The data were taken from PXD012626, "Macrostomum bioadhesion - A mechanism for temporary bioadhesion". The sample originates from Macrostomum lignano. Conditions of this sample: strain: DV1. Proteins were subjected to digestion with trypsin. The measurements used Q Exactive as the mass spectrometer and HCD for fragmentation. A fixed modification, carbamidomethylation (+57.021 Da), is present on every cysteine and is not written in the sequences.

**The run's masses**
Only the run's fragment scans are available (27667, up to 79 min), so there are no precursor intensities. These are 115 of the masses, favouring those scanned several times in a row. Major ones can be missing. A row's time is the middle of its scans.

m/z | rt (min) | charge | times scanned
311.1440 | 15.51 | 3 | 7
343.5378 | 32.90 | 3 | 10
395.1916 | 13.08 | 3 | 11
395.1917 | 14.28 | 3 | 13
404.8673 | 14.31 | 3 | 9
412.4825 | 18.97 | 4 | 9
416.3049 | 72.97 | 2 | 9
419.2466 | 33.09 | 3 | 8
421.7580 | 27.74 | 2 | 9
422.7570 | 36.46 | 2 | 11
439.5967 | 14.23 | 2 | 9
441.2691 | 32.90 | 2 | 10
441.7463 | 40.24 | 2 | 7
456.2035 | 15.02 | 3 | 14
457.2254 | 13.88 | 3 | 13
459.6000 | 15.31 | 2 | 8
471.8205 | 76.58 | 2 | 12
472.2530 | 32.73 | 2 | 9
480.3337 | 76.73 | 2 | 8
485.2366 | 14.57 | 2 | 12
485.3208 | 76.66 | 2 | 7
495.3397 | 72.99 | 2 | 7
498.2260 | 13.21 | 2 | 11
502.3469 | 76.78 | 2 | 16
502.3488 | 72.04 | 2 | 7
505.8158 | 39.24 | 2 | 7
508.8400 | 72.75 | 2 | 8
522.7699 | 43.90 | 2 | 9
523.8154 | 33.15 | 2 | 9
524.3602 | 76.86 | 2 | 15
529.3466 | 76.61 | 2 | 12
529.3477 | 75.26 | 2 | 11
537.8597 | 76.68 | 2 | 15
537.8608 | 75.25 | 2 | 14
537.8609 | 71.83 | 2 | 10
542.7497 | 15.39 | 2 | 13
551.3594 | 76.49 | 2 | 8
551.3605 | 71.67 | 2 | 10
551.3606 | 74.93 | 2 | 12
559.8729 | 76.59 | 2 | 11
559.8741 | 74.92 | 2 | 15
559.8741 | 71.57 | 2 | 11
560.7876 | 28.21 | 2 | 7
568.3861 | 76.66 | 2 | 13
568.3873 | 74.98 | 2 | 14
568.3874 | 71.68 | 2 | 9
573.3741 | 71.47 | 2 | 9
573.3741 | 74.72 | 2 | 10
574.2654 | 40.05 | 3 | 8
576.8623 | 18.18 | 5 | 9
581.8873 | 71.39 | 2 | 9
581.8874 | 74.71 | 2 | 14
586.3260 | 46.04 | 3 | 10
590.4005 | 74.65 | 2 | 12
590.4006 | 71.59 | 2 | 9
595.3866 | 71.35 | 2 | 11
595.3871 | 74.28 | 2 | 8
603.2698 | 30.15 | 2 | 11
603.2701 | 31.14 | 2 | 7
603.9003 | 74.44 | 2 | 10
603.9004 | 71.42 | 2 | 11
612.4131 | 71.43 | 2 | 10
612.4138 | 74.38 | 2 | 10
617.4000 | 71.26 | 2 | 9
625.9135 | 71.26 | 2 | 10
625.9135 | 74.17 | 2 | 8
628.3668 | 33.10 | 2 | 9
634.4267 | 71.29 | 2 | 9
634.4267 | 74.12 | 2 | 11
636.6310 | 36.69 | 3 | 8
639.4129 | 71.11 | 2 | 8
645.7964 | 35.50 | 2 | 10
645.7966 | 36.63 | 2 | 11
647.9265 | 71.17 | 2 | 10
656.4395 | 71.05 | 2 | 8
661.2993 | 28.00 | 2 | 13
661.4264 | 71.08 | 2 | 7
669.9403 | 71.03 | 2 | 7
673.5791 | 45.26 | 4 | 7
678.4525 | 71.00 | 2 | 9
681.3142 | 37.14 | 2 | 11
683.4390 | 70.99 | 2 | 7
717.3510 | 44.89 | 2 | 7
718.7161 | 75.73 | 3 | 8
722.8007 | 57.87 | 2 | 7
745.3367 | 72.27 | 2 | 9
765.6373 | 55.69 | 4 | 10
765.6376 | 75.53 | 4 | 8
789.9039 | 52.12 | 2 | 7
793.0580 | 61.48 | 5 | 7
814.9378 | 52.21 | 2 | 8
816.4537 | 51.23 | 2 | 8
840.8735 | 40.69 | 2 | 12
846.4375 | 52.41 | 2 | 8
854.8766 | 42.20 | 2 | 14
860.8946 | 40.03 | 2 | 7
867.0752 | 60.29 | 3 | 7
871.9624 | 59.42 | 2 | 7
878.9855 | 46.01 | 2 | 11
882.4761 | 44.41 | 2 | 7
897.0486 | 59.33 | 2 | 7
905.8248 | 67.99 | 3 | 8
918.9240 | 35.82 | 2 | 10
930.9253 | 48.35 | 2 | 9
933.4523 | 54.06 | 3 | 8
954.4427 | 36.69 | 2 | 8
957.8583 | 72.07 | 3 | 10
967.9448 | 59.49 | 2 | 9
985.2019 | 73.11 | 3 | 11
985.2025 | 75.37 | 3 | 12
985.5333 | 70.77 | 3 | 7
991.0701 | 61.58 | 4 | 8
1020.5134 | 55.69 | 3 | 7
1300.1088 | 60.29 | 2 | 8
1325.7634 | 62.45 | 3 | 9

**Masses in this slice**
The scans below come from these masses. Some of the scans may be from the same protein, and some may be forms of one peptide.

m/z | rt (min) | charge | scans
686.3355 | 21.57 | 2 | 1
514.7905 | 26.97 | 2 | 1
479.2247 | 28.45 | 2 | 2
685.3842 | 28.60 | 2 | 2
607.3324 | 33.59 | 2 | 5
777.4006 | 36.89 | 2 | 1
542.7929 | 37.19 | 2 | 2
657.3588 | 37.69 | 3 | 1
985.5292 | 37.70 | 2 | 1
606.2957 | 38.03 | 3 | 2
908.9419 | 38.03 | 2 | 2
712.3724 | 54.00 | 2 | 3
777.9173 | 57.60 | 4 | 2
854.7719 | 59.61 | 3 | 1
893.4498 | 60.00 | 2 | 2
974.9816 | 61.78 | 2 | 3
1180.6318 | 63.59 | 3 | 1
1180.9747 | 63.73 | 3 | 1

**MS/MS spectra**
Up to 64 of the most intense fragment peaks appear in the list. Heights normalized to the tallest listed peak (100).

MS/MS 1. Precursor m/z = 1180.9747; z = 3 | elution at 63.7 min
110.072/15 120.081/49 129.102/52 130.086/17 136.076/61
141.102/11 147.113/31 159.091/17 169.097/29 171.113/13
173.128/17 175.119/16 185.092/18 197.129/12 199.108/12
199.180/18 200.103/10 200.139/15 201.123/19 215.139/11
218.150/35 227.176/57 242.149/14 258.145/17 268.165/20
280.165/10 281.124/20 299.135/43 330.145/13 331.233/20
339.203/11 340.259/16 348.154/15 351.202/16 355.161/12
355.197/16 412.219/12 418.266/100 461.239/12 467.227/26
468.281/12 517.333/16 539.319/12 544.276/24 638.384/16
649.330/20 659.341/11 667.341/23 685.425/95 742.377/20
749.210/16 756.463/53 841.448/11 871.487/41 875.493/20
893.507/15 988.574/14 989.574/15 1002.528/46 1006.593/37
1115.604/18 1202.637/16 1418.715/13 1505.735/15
Interpreted peaks: 147.113 is y1 +K, 218.150 is y2 +A, 331.233 is y3 +L, 418.266 is y4 +S, 517.333 is y5 +V, 685.425 is y7 +PA, 756.463 is y8 +A, 871.487 is y9 +D, 1002.528 is y10 +M, 1115.604 is y11 +L, 1202.637 is y12 +S, 1418.715 is y14 +DT, 1505.735 is y15 +S, 227.176 is b2 +IL, 340.259 is b3 +L, 638.384 is b6 +PSN, 893.507 is b9 +PAS, 1006.593 is b10 +L, 129.102 is y1-18, 130.086 is y1-17, 200.139 is y2-18, 201.123 is y2-17, 875.493 is b9-18, 988.574 is b10-18, 989.574 is b10-17, 199.180 is a2, 141.102 is int. PA-28, 169.097 is int. PA, 171.113 is int. GL, 185.092 is int. PS, 197.129 is int. LT-18, 199.108 is int. PT, 215.139 is int. LT, 258.145 is int. TVG, 268.165 is int. PAV, 281.124 is int. PSN-18, 299.135 is int. PSN, 330.145 is int. PSY-18, 339.203 is int. APAV, 348.154 is int. PSY, 355.161 is int. DAPA, 355.197 is int. PAVS, 412.219 is int. LPSN, 461.239 is int. PSYL, 467.227 is int. PSNPA, 468.281 is int. PAVSL, 539.319 is int. PAVSLA, 659.341 is int. PTPSYL, 136.076 is immonium Y
Interpretation: ILLPSNPASLPTPSYLTVGLSDTSLMDAPAVSLAK at M+1 99%
From: Uncharacterized protein (BOX15_Mlig029119g1, A0A267EZE2)

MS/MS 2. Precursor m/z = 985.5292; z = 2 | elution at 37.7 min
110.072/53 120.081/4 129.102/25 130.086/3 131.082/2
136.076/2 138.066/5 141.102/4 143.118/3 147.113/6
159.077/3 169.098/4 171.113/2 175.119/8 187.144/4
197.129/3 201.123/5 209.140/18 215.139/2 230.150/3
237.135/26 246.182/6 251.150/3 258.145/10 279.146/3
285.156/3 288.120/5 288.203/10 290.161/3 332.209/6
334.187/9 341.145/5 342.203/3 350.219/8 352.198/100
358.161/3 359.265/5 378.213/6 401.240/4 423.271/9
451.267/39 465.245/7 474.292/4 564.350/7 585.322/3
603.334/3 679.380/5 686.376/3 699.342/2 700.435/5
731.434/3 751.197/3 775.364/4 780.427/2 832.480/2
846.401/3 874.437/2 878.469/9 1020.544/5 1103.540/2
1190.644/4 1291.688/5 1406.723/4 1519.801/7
Interpreted peaks: 147.113 is y1 +K, 246.182 is y2 +V, 359.265 is y3 +L, 474.292 is y4 +D, 603.334 is y5 +E, 731.434 is y6 +K, 832.480 is y7 +T, 1020.544 is y9 +GM, 1190.644 is y11 +GI, 1291.688 is y12 +T, 1406.723 is y13 +D, 1519.801 is y14 +I, 878.469 is y16(2+) +HV, 215.139 is b2 +TL, 352.198 is b3 +H, 451.267 is b4 +V, 564.350 is b5 +I, 679.380 is b6 +D, 780.427 is b7 +T, 129.102 is y1-18, 130.086 is y1-17, 585.322 is y5-18, 197.129 is b2-18, 334.187 is b3-18, 187.144 is a2, 423.271 is a4, 131.082 is int. TG-28, 143.118 is int. GI-28, 159.077 is int. TG, 171.113 is int. GI, 209.140 is int. HV-28, 230.150 is int. TK, 237.135 is int. HV, 251.150 is int. LH, 258.145 is int. KE, 350.219 is int. LHV, 358.161 is int. EDL, 465.245 is int. HVID, 110.072 is immonium H
Interpretation: TLHVIDTGIGMTKEDLVK 90%
From: Histidine kinase/HSP90-like ATPase domain-containing protein (BOX15_Mlig026879g3, A0A267DA48)

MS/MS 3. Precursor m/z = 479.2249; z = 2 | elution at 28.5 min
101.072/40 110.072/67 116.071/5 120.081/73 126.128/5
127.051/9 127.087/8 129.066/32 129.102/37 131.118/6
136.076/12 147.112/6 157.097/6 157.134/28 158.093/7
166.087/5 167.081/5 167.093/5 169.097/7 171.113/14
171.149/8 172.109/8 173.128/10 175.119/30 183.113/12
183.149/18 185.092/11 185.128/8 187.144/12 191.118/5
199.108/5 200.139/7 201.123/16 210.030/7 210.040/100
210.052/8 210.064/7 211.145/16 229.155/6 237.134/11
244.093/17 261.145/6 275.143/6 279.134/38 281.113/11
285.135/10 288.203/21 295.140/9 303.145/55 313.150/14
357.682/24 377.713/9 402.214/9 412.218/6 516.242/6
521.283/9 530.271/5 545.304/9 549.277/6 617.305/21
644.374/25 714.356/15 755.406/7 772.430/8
Interpreted peaks: 166.087 is y1 +F, 303.145 is y2 +H, 402.214 is y3 +V, 530.271 is y4 +Q, 617.305 is y5 +S, 714.356 is y6 +P, 357.682 is y6(2+), 129.066 is b2 +AG, 244.093 is b3 +D, 285.135 is y2-18, 101.072 is a2, 295.140 is int. PSQ-18, 313.150 is int. PSQ, 412.218 is int. PSQV, 549.277 is int. PSQVH, 110.072 is immonium H, 120.081 is immonium F
Interpretation: AGDPSQVHF 99%
From: a variant or close relative of Histidine kinase/HSP90-like ATPase domain-containing protein (BOX15_Mlig026879g3, A0A267DA48)

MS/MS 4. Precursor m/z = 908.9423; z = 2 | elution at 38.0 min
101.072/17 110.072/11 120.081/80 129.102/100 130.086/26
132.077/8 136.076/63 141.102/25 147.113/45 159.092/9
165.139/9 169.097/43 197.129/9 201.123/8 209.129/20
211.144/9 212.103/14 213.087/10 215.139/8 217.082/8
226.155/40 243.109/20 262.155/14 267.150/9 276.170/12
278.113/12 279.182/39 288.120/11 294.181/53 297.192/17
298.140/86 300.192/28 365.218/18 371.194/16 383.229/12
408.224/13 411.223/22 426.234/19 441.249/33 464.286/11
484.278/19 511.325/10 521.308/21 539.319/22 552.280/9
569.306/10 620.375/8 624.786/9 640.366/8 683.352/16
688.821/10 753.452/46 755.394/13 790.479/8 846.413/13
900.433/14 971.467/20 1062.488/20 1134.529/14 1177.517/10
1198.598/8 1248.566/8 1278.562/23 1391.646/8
Interpreted peaks: 147.113 is y1 +K, 294.181 is y2 +F, 441.249 is y3 +F, 569.306 is y4 +Q, 683.352 is y5 +N, 846.413 is y6 +Y, 1062.488 is y8 +SE, 1177.517 is y9 +D, 1278.562 is y10 +T, 1391.646 is y11 +I, 226.155 is b2 +KP, 297.192 is b3 +A, 426.234 is b4 +E, 539.319 is b5 +I, 640.366 is b6 +T, 755.394 is b7 +D, 971.467 is b9 +SE, 1134.529 is b10 +Y, 1248.566 is b11 +N, 624.786 is b11(2+), 688.821 is b12(2+) +Q, 129.102 is y1-18, 130.086 is y1-17, 276.170 is y2-18, 552.280 is y4-17, 209.129 is b2-17, 279.182 is b3-18, 408.224 is b4-18, 521.308 is b5-18, 511.325 is a5, 900.433 is parent-17(2+), 141.102 is int. PA-28, 169.097 is int. PA, 197.129 is int. IT-18, 215.139 is int. IT, 217.082 is int. TD, 243.109 is int. NQ, 278.113 is int. YN, 298.140 is int. PAE, 411.223 is int. PAEI, 101.072 is immonium Q, 120.081 is immonium F, 136.076 is immonium Y
Interpretation: KPAEITDSEYNQFFK 99%
From: Histidine kinase/HSP90-like ATPase domain-containing protein (BOX15_Mlig026879g3, A0A267DA48)

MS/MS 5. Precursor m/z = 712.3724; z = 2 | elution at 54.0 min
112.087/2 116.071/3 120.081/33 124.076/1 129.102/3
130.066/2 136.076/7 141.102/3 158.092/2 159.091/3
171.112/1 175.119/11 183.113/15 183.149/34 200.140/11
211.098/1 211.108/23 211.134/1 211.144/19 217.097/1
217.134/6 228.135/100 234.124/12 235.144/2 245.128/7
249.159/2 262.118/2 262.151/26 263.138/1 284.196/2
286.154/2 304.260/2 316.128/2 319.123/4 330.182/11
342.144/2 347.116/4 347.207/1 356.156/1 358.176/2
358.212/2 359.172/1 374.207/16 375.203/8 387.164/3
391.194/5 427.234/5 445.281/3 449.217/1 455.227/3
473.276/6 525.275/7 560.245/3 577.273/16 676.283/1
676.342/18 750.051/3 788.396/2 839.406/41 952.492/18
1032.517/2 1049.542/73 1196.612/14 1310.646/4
Interpreted peaks: 175.119 is y1 +R, 262.151 is y2 +S, 391.194 is y3 +E, 577.273 is y4 +W, 676.342 is y5 +V, 839.406 is y6 +Y, 952.492 is y7 +I, 1049.542 is y8 +P, 525.275 is y8(2+), 1196.612 is y9 +F, 1310.646 is y10 +N, 228.135 is b2 +IN, 375.203 is b3 +F, 158.092 is y1-17, 245.128 is y2-17, 560.245 is y4-17, 1032.517 is y8-17, 211.108 is b2-17, 358.176 is b3-17, 455.227 is b4-17, 200.140 is a2, 347.207 is a3, 183.149 is int. PI-28, 211.144 is int. PI, 234.124 is int. NF-28, 235.144 is int. YV-28, 262.118 is int. NF, 263.138 is int. YV, 286.154 is int. VW, 316.128 is int. WE, 358.212 is int. FPI, 359.172 is int. NFP, 374.207 is int. PIY, 449.217 is int. YVW, 473.276 is int. PIYV, 788.396 is int. PIYVWE, 112.087 is immonium R-17, 120.081 is immonium F, 136.076 is immonium Y, 159.091 is immonium W
Interpretation: INFPIYVWESR 99%
From: Histidine kinase/HSP90-like ATPase domain-containing protein (BOX15_Mlig026879g3, A0A267DA48)

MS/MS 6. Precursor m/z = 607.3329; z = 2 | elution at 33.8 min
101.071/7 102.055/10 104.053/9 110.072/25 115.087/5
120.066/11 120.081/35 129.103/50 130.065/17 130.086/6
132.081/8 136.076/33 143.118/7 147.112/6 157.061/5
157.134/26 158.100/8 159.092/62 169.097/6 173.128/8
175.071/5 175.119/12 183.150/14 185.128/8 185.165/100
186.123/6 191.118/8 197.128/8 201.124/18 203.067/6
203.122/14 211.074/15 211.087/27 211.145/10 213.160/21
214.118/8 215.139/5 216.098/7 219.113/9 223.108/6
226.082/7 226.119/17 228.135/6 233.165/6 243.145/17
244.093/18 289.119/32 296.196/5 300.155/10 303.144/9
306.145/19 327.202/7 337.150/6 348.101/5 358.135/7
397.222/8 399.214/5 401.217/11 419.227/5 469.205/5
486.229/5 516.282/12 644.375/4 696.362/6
Interpreted peaks: 120.066 is y1 +T, 306.145 is y2 +W, 419.227 is y3 +I, 516.282 is y4 +P, 644.375 is y5 +K, 213.160 is b2 +LV, 327.202 is b3 +N, 102.055 is y1-18, 401.217 is y3-18, 185.165 is a2, 358.135 is int. NEN, 397.222 is int. PIW, 486.229 is int. NENK, 159.092 is immonium W
Interpretation: LVNENKPIWT 85%
From: Histidine kinase/HSP90-like ATPase domain-containing protein (BOX15_Mlig026879g3, A0A267DA48)

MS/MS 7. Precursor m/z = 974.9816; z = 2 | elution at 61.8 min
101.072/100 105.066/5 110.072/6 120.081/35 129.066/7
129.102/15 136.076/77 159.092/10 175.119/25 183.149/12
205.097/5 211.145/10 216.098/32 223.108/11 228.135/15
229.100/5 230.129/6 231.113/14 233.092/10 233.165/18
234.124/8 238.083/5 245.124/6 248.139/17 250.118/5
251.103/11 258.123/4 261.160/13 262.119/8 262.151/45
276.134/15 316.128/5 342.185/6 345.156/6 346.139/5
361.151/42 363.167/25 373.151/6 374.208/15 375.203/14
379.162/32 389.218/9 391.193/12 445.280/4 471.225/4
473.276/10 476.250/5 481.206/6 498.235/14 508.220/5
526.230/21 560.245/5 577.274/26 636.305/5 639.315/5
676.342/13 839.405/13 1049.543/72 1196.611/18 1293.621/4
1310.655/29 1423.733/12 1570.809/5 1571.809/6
Relative to scan 5, this peptide measures about 525.22 Da heavier. The peaks in common include scan 5's y2, y3, y4, y5, y6, y8, y9 and y10.
Interpreted peaks: 175.119 is y1 +R, 262.151 is y2 +S, 391.193 is y3 +E, 577.274 is y4 +W, 676.342 is y5 +V, 839.405 is y6 +Y, 1049.543 is y8 +PI, 1196.611 is y9 +F, 1310.655 is y10 +N, 1423.733 is y11 +I, 1570.809 is y12 +F, 251.103 is b2 +YS, 379.162 is b3 +Q, 526.230 is b4 +F, 639.315 is b5 +I, 245.124 is y2-17, 560.245 is y4-17, 1293.621 is y10-17, 233.092 is b2-18, 361.151 is b3-18, 508.220 is b4-18, 223.108 is a2, 498.235 is a4, 183.149 is int. PI-28, 211.145 is int. PI, 216.098 is int. SQ, 228.135 is int. IN, 233.165 is int. FI-28, 234.124 is int. NF-28, 248.139 is int. QF-28, 261.160 is int. FI, 262.119 is int. NF, 276.134 is int. QF, 316.128 is int. WE, 345.156 is int. SQF-18, 363.167 is int. SQF, 374.208 is int. PIY, 375.203 is int. FIN, 389.218 is int. QFI, 473.276 is int. PIYV, 476.250 is int. SQFI, 101.072 is immonium Q, 120.081 is immonium F, 136.076 is immonium Y, 159.092 is immonium W, 1571.809 is y12 M+1
Interpretation: YSQFINFPIYVWESR 99%
From: Histidine kinase/HSP90-like ATPase domain-containing protein (BOX15_Mlig026879g3, A0A267DA48)

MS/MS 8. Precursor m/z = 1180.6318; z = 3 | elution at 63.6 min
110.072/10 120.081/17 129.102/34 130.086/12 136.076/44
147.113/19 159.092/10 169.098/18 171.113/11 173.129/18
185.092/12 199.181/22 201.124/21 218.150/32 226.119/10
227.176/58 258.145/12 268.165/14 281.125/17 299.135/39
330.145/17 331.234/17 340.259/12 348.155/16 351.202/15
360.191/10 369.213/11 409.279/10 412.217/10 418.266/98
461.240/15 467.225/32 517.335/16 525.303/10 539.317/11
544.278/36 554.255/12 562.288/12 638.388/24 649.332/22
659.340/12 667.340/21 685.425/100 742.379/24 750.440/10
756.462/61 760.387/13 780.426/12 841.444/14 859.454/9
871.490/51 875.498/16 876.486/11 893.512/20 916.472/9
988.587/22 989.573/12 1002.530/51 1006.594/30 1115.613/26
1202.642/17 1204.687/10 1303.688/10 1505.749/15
Interpreted peaks: 147.113 is y1 +K, 218.150 is y2 +A, 331.234 is y3 +L, 418.266 is y4 +S, 517.335 is y5 +V, 685.425 is y7 +PA, 756.462 is y8 +A, 871.490 is y9 +D, 1002.530 is y10 +M, 1115.613 is y11 +L, 1202.642 is y12 +S, 1303.688 is y13 +T, 1505.749 is y15 +SD, 227.176 is b2 +IL, 340.259 is b3 +L, 638.388 is b6 +PSN, 893.512 is b9 +PAS, 1006.594 is b10 +L, 1204.687 is b12 +PT, 129.102 is y1-18, 130.086 is y1-17, 201.124 is y2-17, 875.498 is b9-18, 876.486 is b9-17, 988.587 is b10-18, 989.573 is b10-17, 199.181 is a2, 169.098 is int. PA, 171.113 is int. GL, 185.092 is int. PS, 258.145 is int. TVG, 268.165 is int. PAV, 281.125 is int. PSN-18, 299.135 is int. PSN, 330.145 is int. PSY-18, 348.155 is int. PSY, 369.213 is int. PASL, 412.217 is int. LPSN, 461.240 is int. PSYL, 467.225 is int. PSNPA, 539.317 is int. PAVSLA, 554.255 is int. PSNPAS, 562.288 is int. PSYLT, 659.340 is int. PTPSYL, 136.076 is immonium Y
Interpretation: ILLPSNPASLPTPSYLTVGLSDTSLMDAPAVSLAK 99%
From: Uncharacterized protein (BOX15_Mlig029119g1, A0A267EZE2)

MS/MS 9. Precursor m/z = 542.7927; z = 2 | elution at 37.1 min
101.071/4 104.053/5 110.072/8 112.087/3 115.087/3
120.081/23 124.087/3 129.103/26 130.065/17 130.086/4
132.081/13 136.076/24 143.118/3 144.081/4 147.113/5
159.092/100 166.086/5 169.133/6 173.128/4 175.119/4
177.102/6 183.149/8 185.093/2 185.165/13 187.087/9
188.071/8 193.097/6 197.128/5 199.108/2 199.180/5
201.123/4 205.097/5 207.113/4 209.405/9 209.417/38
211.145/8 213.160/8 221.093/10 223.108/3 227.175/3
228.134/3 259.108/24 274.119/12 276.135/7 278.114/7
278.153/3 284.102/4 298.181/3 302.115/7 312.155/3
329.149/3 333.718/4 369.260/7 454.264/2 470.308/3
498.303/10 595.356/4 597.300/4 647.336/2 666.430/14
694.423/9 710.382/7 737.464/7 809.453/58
Interpreted peaks: 276.135 is y2 +WA, 213.160 is b2 +VL, 369.260 is b3 +R, 498.303 is b4 +E, 595.356 is b5 +P, 298.181 is b5(2+), 694.423 is b6 +V, 809.453 is b7 +D, 185.165 is a2, 470.308 is a4, 666.430 is a6, 312.155 is int. PVD, 112.087 is immonium R-17, 159.092 is immonium W
Interpretation: VLREPVDWA 99%
From: coproporphyrinogen oxidase (A0A1I8H5L4)

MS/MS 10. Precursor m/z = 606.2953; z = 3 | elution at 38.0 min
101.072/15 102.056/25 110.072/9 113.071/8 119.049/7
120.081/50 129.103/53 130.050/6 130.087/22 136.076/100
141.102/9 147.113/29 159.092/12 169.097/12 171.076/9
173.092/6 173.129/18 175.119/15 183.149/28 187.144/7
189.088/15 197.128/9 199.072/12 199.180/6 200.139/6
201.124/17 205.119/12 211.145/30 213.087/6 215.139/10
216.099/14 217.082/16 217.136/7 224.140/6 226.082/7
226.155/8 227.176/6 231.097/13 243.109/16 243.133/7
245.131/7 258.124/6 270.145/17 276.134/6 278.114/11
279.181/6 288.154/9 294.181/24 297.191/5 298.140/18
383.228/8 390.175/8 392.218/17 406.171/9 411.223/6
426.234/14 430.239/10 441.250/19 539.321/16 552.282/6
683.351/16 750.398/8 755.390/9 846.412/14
The same neutral mass as scan 4, at another charge and at about the same time. The peaks in common include that scan's b4, b5, b7, y1, y2, y3, y5 and y6.
Interpreted peaks: 147.113 is y1 +K, 294.181 is y2 +F, 441.250 is y3 +F, 683.351 is y5 +NQ, 846.412 is y6 +Y, 226.155 is b2 +KP, 297.191 is b3 +A, 426.234 is b4 +E, 539.321 is b5 +I, 755.390 is b7 +TD, 129.103 is y1-18, 130.087 is y1-17, 552.282 is y4-17, 279.181 is b3-18, 298.140 is int. PAE, 390.175 is int. NQF, 406.171 is int. YNQ, 411.223 is int. PAEI, 101.072 is immonium Q, 102.056 is immonium E, 120.081 is immonium F, 136.076 is immonium Y
Interpretation: KPAEITDSEYNQFFK 99%
From: Histidine kinase/HSP90-like ATPase domain-containing protein (BOX15_Mlig026879g3, A0A267DA48)

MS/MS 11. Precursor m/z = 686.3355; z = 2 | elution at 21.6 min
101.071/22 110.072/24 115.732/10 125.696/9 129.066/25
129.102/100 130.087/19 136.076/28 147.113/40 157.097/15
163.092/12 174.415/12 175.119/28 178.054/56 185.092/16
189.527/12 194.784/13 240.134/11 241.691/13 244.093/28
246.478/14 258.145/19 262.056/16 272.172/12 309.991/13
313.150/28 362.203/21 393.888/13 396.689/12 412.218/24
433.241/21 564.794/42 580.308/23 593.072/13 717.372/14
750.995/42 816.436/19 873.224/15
Relative to scan 3, the neutral mass is about 414.22 Da heavier. Recurring here: that scan's b2 and b3. Moved by the same mass, divided by the ion's charge: scan 3's y1 to 580.308 (y5 here), y2 to 717.372 (y6 here), y3 to 816.436 (y7 here), y6(2+) to 564.794 (y10(2+) here).
Interpreted peaks: 147.113 is y1 +K, 362.203 is y3 +SQ, 433.241 is y4 +A, 580.308 is y5 +F, 717.372 is y6 +H, 816.436 is y7 +V, 564.794 is y10(2+) +PSQ, 129.066 is b2 +AG, 244.093 is b3 +D, 396.689 is b8(2+), 129.102 is y1-18, 130.087 is y1-17, 258.145 is y2-17, 101.071 is a2, 313.150 is int. PSQ, 412.218 is int. PSQV, 110.072 is immonium H
Interpretation: AGDPSQVHFASQK 99%
From: a variant or close relative of Histidine kinase/HSP90-like ATPase domain-containing protein (BOX15_Mlig026879g3, A0A267DA48)

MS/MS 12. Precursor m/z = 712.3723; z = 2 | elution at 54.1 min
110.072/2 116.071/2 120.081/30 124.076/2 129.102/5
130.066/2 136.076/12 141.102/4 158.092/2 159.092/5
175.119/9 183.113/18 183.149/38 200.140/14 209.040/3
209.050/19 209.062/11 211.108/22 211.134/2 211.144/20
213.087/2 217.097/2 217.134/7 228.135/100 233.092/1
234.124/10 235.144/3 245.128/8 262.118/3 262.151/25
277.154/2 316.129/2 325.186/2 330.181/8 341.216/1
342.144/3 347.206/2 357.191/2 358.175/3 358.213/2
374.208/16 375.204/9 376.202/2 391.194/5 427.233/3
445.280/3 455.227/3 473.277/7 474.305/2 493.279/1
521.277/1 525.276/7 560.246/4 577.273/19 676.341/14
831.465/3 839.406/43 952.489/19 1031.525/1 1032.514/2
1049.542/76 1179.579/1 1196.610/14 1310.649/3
The same precursor as scan 5 and at about the same time. The peaks in common include that scan's y4, y5, y6, y7, y8, y8(2+), y9 and y10.
Interpreted peaks: 175.119 is y1 +R, 262.151 is y2 +S, 391.194 is y3 +E, 577.273 is y4 +W, 676.341 is y5 +V, 839.406 is y6 +Y, 952.489 is y7 +I, 1049.542 is y8 +P, 525.276 is y8(2+), 1196.610 is y9 +F, 1310.649 is y10 +N, 228.135 is b2 +IN, 375.204 is b3 +F, 158.092 is y1-17, 560.246 is y4-17, 1031.525 is y8-18, 1032.514 is y8-17, 1179.579 is y9-17, 211.108 is b2-17, 357.191 is b3-18, 358.175 is b3-17, 455.227 is b4-17, 200.140 is a2, 347.206 is a3, 183.149 is int. PI-28, 211.144 is int. PI, 217.134 is int. FP-28, 234.124 is int. NF-28, 245.128 is int. FP, 262.118 is int. NF, 277.154 is int. IY, 316.129 is int. WE, 358.213 is int. FPI, 374.208 is int. PIY, 473.277 is int. PIYV, 521.277 is int. FPIY, 120.081 is immonium F, 136.076 is immonium Y, 159.092 is immonium W
Interpretation: INFPIYVWESR 99%
From: Histidine kinase/HSP90-like ATPase domain-containing protein (BOX15_Mlig026879g3, A0A267DA48)

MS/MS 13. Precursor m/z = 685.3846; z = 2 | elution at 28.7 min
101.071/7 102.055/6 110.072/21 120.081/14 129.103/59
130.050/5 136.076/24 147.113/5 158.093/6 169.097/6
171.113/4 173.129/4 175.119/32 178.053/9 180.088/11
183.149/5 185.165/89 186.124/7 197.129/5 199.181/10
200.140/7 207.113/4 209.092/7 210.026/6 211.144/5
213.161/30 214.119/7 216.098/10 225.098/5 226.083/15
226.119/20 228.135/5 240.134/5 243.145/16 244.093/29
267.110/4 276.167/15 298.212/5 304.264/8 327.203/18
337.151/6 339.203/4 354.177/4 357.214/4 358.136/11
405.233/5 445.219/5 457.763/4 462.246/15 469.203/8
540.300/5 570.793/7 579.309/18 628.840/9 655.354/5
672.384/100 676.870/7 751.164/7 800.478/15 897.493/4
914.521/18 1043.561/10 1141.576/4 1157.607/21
Compared with scan 6, this peptide measures about 156.10 Da heavier. Shared peaks include scan 6's b2 and b3. Shifted by that mass: that scan's y1 to 276.167 (y2 here), y2 to 462.246 (y3 here), y4 to 672.384 (y5 here), y5 to 800.478 (y6 here).
Interpreted peaks: 175.119 is y1 +R, 276.167 is y2 +T, 462.246 is y3 +W, 672.384 is y5 +PI, 800.478 is y6 +K, 914.521 is y7 +N, 457.763 is y7(2+), 1043.561 is y8 +E, 1157.607 is y9 +N, 579.309 is y9(2+), 628.840 is y10(2+) +V, 213.161 is b2 +LV, 327.203 is b3 +N, 158.093 is y1-17, 445.219 is y3-17, 655.354 is y5-17, 897.493 is y7-17, 570.793 is y9-17(2+), 185.165 is a2, 676.870 is parent-17(2+), 183.149 is int. PI-28, 186.124 is int. VN-28, 211.144 is int. PI, 214.119 is int. VN, 216.098 is int. NE-28, 226.083 is int. NE-18, 243.145 is int. NK, 244.093 is int. NE, 358.136 is int. NEN, 102.055 is immonium E
Interpretation: LVNENKPIWTR 99%
From: Histidine kinase/HSP90-like ATPase domain-containing protein (BOX15_Mlig026879g3, A0A267DA48)

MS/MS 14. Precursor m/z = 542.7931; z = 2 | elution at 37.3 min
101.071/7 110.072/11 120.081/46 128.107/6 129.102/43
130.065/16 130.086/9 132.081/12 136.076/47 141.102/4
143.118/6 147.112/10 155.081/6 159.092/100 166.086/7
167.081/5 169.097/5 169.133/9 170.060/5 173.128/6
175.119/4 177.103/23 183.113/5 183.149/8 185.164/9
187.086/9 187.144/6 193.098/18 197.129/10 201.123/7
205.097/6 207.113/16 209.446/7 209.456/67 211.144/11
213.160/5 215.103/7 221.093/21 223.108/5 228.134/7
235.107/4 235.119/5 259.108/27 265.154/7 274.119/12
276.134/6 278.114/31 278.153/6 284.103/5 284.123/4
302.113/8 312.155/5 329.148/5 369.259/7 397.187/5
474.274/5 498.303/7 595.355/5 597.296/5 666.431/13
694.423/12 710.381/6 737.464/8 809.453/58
Same precursor as scan 9 and at about the same time. Recurring here: that scan's b2, b3, b4, b5, b6, b7 and y2.
Interpreted peaks: 276.134 is y2 +WA, 213.160 is b2 +VL, 369.259 is b3 +R, 498.303 is b4 +E, 595.355 is b5 +P, 694.423 is b6 +V, 809.453 is b7 +D, 185.164 is a2, 666.431 is a6, 312.155 is int. PVD, 159.092 is immonium W
Interpretation: VLREPVDWA 99%
From: coproporphyrinogen oxidase (A0A1I8H5L4)

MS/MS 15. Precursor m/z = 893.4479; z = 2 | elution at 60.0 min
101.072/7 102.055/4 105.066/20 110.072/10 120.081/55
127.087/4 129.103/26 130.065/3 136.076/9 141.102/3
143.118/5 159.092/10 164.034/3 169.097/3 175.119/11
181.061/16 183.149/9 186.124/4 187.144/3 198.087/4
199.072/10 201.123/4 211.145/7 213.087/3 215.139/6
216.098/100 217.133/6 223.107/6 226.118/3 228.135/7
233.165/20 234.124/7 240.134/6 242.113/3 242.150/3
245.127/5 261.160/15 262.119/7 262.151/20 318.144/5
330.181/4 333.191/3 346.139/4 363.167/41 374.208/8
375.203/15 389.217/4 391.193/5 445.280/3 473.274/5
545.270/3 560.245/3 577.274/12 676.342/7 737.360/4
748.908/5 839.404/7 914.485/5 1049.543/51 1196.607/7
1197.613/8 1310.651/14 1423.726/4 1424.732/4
Against scan 7, this peptide measures about 163.07 Da lighter. Shared peaks include scan 7's y3, y4, y5, y6, y8, y9, y10 and y11. Shifted by that mass: scan 7's b3 to 216.098 (b2 here), b4 to 363.167 (b3 here).
Interpreted peaks: 175.119 is y1 +R, 262.151 is y2 +S, 391.193 is y3 +E, 577.274 is y4 +W, 676.342 is y5 +V, 839.404 is y6 +Y, 1049.543 is y8 +PI, 1196.607 is y9 +F, 1310.651 is y10 +N, 1423.726 is y11 +I, 216.098 is b2 +SQ, 363.167 is b3 +F, 737.360 is b6 +INF, 245.127 is y2-17, 560.245 is y4-17, 198.087 is b2-18, 199.072 is b2-17, 346.139 is b3-17, 183.149 is int. PI-28, 211.145 is int. PI, 228.135 is int. IN, 233.165 is int. FI-28, 234.124 is int. NF-28, 261.160 is int. FI, 262.119 is int. NF, 374.208 is int. PIY, 375.203 is int. FIN, 389.217 is int. QFI, 473.274 is int. PIYV, 101.072 is immonium Q, 102.055 is immonium E, 120.081 is immonium F, 136.076 is immonium Y, 159.092 is immonium W, 1197.613 is y9 M+1, 1424.732 is y11 M+1
Interpretation: SQFINFPIYVWESR 99%
From: Histidine kinase/HSP90-like ATPase domain-containing protein (BOX15_Mlig026879g3, A0A267DA48)

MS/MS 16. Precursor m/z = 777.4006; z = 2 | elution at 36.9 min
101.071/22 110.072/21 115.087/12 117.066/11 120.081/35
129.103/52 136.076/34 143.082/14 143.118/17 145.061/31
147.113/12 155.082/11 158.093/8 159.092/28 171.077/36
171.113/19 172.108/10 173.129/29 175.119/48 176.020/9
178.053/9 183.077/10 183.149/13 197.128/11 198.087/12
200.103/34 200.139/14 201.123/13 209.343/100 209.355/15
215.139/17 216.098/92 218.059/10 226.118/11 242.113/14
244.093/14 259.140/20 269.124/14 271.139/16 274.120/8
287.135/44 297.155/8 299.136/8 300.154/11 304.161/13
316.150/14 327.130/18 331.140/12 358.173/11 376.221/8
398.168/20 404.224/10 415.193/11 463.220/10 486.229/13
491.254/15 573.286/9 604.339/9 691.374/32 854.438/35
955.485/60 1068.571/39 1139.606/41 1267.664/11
Interpreted peaks: 175.119 is y1 +R, 404.224 is y4 +GAT, 491.254 is y5 +S, 604.339 is y6 +L, 691.374 is y7 +S, 854.438 is y8 +Y, 955.485 is y9 +T, 1068.571 is y10 +L, 1139.606 is y11 +A, 1267.664 is y12 +Q, 145.061 is b2 +SG, 216.098 is b3 +A, 287.135 is b4 +A, 415.193 is b5 +Q, 486.229 is b6 +A, 158.093 is y1-17, 259.140 is y2-17, 198.087 is b3-18, 269.124 is b4-18, 398.168 is b5-17, 117.066 is a2, 115.087 is int. AA-28, 143.082 is int. AA, 172.108 is int. AQ-28, 173.129 is int. SL-28, 197.128 is int. LT-18, 200.103 is int. AQ, 201.123 is int. SL, 215.139 is int. LT, 271.139 is int. AAQ, 101.071 is immonium Q, 136.076 is immonium Y
Interpretation: SGAAQALTYSLSGATR 99%
From: Uncharacterized protein (BOX15_Mlig029119g1, A0A267EZE2)

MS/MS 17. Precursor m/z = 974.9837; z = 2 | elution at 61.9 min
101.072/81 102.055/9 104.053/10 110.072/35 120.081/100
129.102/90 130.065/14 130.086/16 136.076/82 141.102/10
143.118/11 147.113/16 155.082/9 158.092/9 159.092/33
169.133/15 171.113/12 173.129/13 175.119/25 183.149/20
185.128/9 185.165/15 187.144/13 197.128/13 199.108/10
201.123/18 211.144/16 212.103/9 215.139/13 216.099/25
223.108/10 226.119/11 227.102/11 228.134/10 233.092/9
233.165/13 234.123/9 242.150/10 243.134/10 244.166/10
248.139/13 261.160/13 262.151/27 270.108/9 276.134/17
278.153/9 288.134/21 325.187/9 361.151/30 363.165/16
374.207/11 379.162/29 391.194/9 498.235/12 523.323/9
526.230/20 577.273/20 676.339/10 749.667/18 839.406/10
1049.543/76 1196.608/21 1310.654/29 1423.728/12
The same precursor as scan 7 and at about the same time. The peaks in common include that scan's y3, y4, y5, y6, y8, y9, y10 and y11.
Interpreted peaks: 175.119 is y1 +R, 262.151 is y2 +S, 391.194 is y3 +E, 577.273 is y4 +W, 676.339 is y5 +V, 839.406 is y6 +Y, 1049.543 is y8 +PI, 1196.608 is y9 +F, 1310.654 is y10 +N, 1423.728 is y11 +I, 379.162 is b3 +YSQ, 526.230 is b4 +F, 158.092 is y1-17, 233.092 is b2-18, 361.151 is b3-18, 223.108 is a2, 498.235 is a4, 183.149 is int. PI-28, 211.144 is int. PI, 216.099 is int. SQ, 228.134 is int. IN, 233.165 is int. FI-28, 248.139 is int. QF-28, 261.160 is int. FI, 276.134 is int. QF, 363.165 is int. SQF, 374.207 is int. PIY, 101.072 is immonium Q, 102.055 is immonium E, 120.081 is immonium F, 136.076 is immonium Y, 159.092 is immonium W
Interpretation: YSQFINFPIYVWESR 99%
From: Histidine kinase/HSP90-like ATPase domain-containing protein (BOX15_Mlig026879g3, A0A267DA48)

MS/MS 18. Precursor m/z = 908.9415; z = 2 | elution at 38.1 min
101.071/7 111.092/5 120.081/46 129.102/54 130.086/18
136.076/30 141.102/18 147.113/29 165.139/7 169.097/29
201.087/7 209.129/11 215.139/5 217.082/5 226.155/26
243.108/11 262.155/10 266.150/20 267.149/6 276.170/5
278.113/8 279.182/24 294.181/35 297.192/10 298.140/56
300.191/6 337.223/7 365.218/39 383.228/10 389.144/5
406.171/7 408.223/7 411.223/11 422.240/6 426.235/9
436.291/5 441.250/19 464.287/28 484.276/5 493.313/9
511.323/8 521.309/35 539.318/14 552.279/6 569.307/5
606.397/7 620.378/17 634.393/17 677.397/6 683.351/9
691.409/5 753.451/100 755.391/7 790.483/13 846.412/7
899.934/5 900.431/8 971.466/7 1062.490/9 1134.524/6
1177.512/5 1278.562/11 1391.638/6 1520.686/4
The same precursor as scan 4 and at about the same time. Recurring here: scan 4's y3, y4, y5, y6, y8, y9, y10 and y11.
Interpreted peaks: 147.113 is y1 +K, 294.181 is y2 +F, 441.250 is y3 +F, 569.307 is y4 +Q, 683.351 is y5 +N, 846.412 is y6 +Y, 1062.490 is y8 +SE, 1177.512 is y9 +D, 1278.562 is y10 +T, 1391.638 is y11 +I, 1520.686 is y12 +E, 226.155 is b2 +KP, 297.192 is b3 +A, 426.235 is b4 +E, 539.318 is b5 +I, 755.391 is b7 +TD, 971.466 is b9 +SE, 1134.524 is b10 +Y, 129.102 is y1-18, 130.086 is y1-17, 276.170 is y2-18, 552.279 is y4-17, 209.129 is b2-17, 279.182 is b3-18, 408.223 is b4-18, 521.309 is b5-18, 511.323 is a5, 899.934 is parent-18(2+), 900.431 is parent-17(2+), 141.102 is int. PA-28, 169.097 is int. PA, 201.087 is int. AE, 215.139 is int. IT, 217.082 is int. TD, 243.108 is int. NQ, 278.113 is int. YN, 298.140 is int. PAE, 406.171 is int. YNQ, 411.223 is int. PAEI, 101.071 is immonium Q, 120.081 is immonium F, 136.076 is immonium Y
Interpretation: KPAEITDSEYNQFFK 99%
From: Histidine kinase/HSP90-like ATPase domain-containing protein (BOX15_Mlig026879g3, A0A267DA48)

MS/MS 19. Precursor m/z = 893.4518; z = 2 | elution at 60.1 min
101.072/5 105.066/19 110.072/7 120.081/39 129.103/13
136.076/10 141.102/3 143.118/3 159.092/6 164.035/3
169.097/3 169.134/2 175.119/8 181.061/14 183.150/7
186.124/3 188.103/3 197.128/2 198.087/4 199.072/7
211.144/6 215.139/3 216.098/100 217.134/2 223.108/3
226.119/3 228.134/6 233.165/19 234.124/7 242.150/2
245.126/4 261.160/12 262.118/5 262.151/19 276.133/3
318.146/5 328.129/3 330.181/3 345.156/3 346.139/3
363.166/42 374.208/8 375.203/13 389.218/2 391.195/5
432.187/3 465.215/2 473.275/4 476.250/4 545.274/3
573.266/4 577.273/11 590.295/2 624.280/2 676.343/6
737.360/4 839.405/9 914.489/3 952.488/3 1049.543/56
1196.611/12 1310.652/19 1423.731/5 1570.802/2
The same precursor as scan 15 and at about the same time. The peaks in common include scan 15's y3, y4, y5, y6, y8, y9, y10 and y11.
Interpreted peaks: 175.119 is y1 +R, 262.151 is y2 +S, 391.195 is y3 +E, 577.273 is y4 +W, 676.343 is y5 +V, 839.405 is y6 +Y, 952.488 is y7 +I, 1049.543 is y8 +P, 1196.611 is y9 +F, 1310.652 is y10 +N, 1423.731 is y11 +I, 1570.802 is y12 +F, 216.098 is b2 +SQ, 363.166 is b3 +F, 476.250 is b4 +I, 590.295 is b5 +N, 737.360 is b6 +F, 245.126 is y2-17, 198.087 is b2-18, 199.072 is b2-17, 345.156 is b3-18, 346.139 is b3-17, 573.266 is b5-17, 188.103 is a2, 183.150 is int. PI-28, 211.144 is int. PI, 228.134 is int. IN, 233.165 is int. FI-28, 234.124 is int. NF-28, 261.160 is int. FI, 262.118 is int. NF, 276.133 is int. QF, 374.208 is int. PIY, 375.203 is int. FIN, 389.218 is int. QFI, 473.275 is int. PIYV, 101.072 is immonium Q, 120.081 is immonium F, 136.076 is immonium Y, 159.092 is immonium W
Interpretation: SQFINFPIYVWESR 99%
From: Histidine kinase/HSP90-like ATPase domain-containing protein (BOX15_Mlig026879g3, A0A267DA48)

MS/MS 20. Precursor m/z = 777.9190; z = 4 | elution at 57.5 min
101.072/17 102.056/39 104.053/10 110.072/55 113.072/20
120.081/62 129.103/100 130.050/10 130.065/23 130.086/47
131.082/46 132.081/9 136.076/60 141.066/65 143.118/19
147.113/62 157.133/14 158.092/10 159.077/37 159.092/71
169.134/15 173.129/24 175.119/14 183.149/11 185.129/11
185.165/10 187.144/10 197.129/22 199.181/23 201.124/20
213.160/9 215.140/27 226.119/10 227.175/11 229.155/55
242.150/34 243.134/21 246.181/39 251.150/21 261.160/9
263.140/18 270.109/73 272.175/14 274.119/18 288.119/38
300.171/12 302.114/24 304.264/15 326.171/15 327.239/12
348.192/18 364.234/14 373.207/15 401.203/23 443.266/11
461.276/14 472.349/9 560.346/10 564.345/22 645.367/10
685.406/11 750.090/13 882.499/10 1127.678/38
Interpreted peaks: 147.113 is y1 +K, 246.181 is y2 +V, 472.349 is y4 +LI, 1127.678 is y10, 564.345 is y10(2+), 685.406 is y12(2+) +LE, 159.077 is b2 +GT, 288.119 is b3 +E, 401.203 is b4 +I, 129.103 is y1-18, 130.086 is y1-17, 229.155 is y2-17, 141.066 is b2-18, 270.109 is b3-18, 131.082 is a2, 373.207 is a4, 173.129 is int. SL-28, 185.165 is int. IV-28, 199.181 is int. II-28, 201.124 is int. SL, 213.160 is int. IV, 215.140 is int. EI-28, 227.175 is int. II, 243.134 is int. EI, 251.150 is int. LH, 272.175 is int. WL-28, 274.119 is int. DW-28, 300.171 is int. WL, 302.114 is int. DW, 364.234 is int. ILH, 102.056 is immonium E, 104.053 is immonium M, 110.072 is immonium H, 159.092 is immonium W
Interpretation: GTEIILHMKDEGLDWLEPSSLRDLIVK at M+1 90%
From: Histidine kinase/HSP90-like ATPase domain-containing protein (BOX15_Mlig026879g3, A0A267DA48)

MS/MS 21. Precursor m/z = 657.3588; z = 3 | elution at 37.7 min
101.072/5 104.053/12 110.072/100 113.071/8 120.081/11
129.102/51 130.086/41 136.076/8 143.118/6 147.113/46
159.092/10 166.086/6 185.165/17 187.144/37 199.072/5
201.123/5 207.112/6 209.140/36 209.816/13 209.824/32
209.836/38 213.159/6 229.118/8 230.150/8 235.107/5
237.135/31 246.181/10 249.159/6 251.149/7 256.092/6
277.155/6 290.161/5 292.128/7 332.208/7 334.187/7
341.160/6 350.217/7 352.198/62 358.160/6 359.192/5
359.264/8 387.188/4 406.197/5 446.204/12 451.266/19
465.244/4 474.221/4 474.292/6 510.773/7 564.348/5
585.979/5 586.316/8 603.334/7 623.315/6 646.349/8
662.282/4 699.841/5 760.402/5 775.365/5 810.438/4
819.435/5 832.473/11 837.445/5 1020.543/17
The same neutral mass as scan 2, in a different charge state and at about the same time. The peaks in common include that scan's b5, y1, y2, y3, y4, y5, y7 and y9.
Interpreted peaks: 147.113 is y1 +K, 246.181 is y2 +V, 359.264 is y3 +L, 474.292 is y4 +D, 603.334 is y5 +E, 832.473 is y7 +TK, 1020.543 is y9 +GM, 510.773 is y9(2+), 646.349 is y12(2+) +TGI, 760.402 is y14(2+) +ID, 585.979 is y16(3+) +HV, 352.198 is b3 +TLH, 451.266 is b4 +V, 564.348 is b5 +I, 837.445 is b8 +DTG, 129.102 is y1-18, 130.086 is y1-17, 334.187 is b3-18, 819.435 is b8-18, 187.144 is a2, 185.165 is int. VI-28, 201.123 is int. ID-28, 209.140 is int. HV-28, 213.159 is int. VI, 229.118 is int. ID, 230.150 is int. TK, 237.135 is int. HV, 251.149 is int. LH, 350.217 is int. LHV, 358.160 is int. EDL, 359.192 is int. TKE, 387.188 is int. IDTG, 465.244 is int. HVID, 474.221 is int. TKED, 104.053 is immonium M, 110.072 is immonium H, 586.316 is y16(3+) M+1
Interpretation: TLHVIDTGIGMTKEDLVK 99%
From: Histidine kinase/HSP90-like ATPase domain-containing protein (BOX15_Mlig026879g3, A0A267DA48)

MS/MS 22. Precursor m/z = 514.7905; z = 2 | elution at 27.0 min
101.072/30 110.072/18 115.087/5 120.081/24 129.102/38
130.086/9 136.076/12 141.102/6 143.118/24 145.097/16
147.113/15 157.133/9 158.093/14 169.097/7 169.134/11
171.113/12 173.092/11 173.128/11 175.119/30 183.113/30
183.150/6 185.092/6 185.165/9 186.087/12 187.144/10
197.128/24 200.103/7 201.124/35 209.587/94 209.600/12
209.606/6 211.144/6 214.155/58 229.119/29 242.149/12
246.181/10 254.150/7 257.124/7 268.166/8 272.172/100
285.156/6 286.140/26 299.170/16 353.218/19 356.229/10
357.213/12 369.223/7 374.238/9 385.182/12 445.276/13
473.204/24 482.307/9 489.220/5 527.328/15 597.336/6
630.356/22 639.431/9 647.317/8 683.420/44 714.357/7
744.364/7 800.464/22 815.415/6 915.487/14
Interpreted peaks: 147.113 is y1 +K, 246.181 is y2 +V, 374.238 is y3 +Q, 445.276 is y4 +A, 630.356 is y6 +NA, 800.464 is y8 +GL, 915.487 is y9 +D, 229.119 is b2 +LD, 286.140 is b3 +G, 129.102 is y1-18, 130.086 is y1-17, 356.229 is y3-18, 357.213 is y3-17, 201.124 is a2, 101.072 is immonium Q
Interpretation: LDGLNAAQVK 99%
From: Histidine kinase/HSP90-like ATPase domain-containing protein (BOX15_Mlig026879g3, A0A267DA48)

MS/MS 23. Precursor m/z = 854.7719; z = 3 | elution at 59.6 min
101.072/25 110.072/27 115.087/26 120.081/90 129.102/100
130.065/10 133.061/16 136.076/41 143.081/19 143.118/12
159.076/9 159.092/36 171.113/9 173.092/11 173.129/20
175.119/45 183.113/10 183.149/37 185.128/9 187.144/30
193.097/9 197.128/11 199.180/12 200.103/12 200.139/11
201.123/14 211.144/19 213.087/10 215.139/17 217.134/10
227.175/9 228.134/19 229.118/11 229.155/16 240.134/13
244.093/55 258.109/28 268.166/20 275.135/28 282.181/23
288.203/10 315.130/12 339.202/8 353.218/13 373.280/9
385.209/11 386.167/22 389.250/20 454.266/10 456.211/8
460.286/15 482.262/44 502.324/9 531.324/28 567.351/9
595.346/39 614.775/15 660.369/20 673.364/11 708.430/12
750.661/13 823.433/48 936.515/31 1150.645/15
Interpreted peaks: 175.119 is y1 +R, 288.203 is y2 +L, 389.250 is y3 +T, 460.286 is y4 +A, 531.324 is y5 +A, 660.369 is y6 +E, 823.433 is y7 +Y, 936.515 is y8 +L, 1150.645 is y10 +TI, 143.081 is b2 +AA, 258.109 is b3 +D, 386.167 is b4 +Q, 614.775 is b12(2+), 115.087 is a2, 315.130 is int. ADQ, 456.211 is int. PDDK, 101.072 is immonium Q, 136.076 is immonium Y
Interpretation: AADQPDDKSTAQLATILYEAATLR 99%
From: a variant or close relative of Histidine kinase/HSP90-like ATPase domain-containing protein (BOX15_Mlig026879g3, A0A267DA48)

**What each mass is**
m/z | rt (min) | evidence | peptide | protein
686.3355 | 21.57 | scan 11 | AGDPSQVHFASQK | a variant or close relative of Histidine kinase/HSP90-like ATPase domain-containing protein (A0A267DA48)
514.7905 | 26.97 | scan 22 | LDGLNAAQVK | Histidine kinase/HSP90-like ATPase domain-containing protein (A0A267DA48)
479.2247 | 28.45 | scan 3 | AGDPSQVHF | a variant or close relative of Histidine kinase/HSP90-like ATPase domain-containing protein (A0A267DA48)
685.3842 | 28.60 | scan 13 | LVNENKPIWTR | Histidine kinase/HSP90-like ATPase domain-containing protein (A0A267DA48)
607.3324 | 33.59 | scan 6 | LVNENKPIWT | Histidine kinase/HSP90-like ATPase domain-containing protein (A0A267DA48)
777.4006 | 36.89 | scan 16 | SGAAQALTYSLSGATR | Uncharacterized protein (A0A267EZE2)
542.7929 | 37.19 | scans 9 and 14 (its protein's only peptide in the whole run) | VLREPVDWA | coproporphyrinogen oxidase (A0A1I8H5L4) (rests on one peptide)
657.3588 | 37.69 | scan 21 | TLHVIDTGIGMTKEDLVK | Histidine kinase/HSP90-like ATPase domain-containing protein (A0A267DA48)
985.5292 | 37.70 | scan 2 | TLHVIDTGIGMTKEDLVK | Histidine kinase/HSP90-like ATPase domain-containing protein (A0A267DA48)
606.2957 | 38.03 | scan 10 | KPAEITDSEYNQFFK | Histidine kinase/HSP90-like ATPase domain-containing protein (A0A267DA48)
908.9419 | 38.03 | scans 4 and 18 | KPAEITDSEYNQFFK | Histidine kinase/HSP90-like ATPase domain-containing protein (A0A267DA48)
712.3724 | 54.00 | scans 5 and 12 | INFPIYVWESR | Histidine kinase/HSP90-like ATPase domain-containing protein (A0A267DA48)
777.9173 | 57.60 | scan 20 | GTEIILHMKDEGLDWLEPSSLRDLIVK at M+1 | Histidine kinase/HSP90-like ATPase domain-containing protein (A0A267DA48)
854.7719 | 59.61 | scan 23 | AADQPDDKSTAQLATILYEAATLR | a variant or close relative of Histidine kinase/HSP90-like ATPase domain-containing protein (A0A267DA48)
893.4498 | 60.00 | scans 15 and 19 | SQFINFPIYVWESR | Histidine kinase/HSP90-like ATPase domain-containing protein (A0A267DA48)
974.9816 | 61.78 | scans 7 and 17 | YSQFINFPIYVWESR | Histidine kinase/HSP90-like ATPase domain-containing protein (A0A267DA48)
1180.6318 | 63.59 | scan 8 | ILLPSNPASLPTPSYLTVGLSDTSLMDAPAVSLAK | Uncharacterized protein (A0A267EZE2)
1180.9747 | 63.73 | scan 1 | ILLPSNPASLPTPSYLTVGLSDTSLMDAPAVSLAK at M+1 | Uncharacterized protein (A0A267EZE2)

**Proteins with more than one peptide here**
- Scans 1, 8 and 16: 2 peptides of Uncharacterized protein (BOX15_Mlig029119g1, A0A267EZE2). These scans cover residues 19-53 and 65-80 of its 140 residues.
- Scans 2, 3, 4, 5, 6, 7, 10, 11, 12, 13, 15, 17, 18, 19, 20, 21, 22 and 23: 12 peptides of Histidine kinase/HSP90-like ATPase domain-containing protein (BOX15_Mlig026879g3, A0A267DA48) or of its close relatives.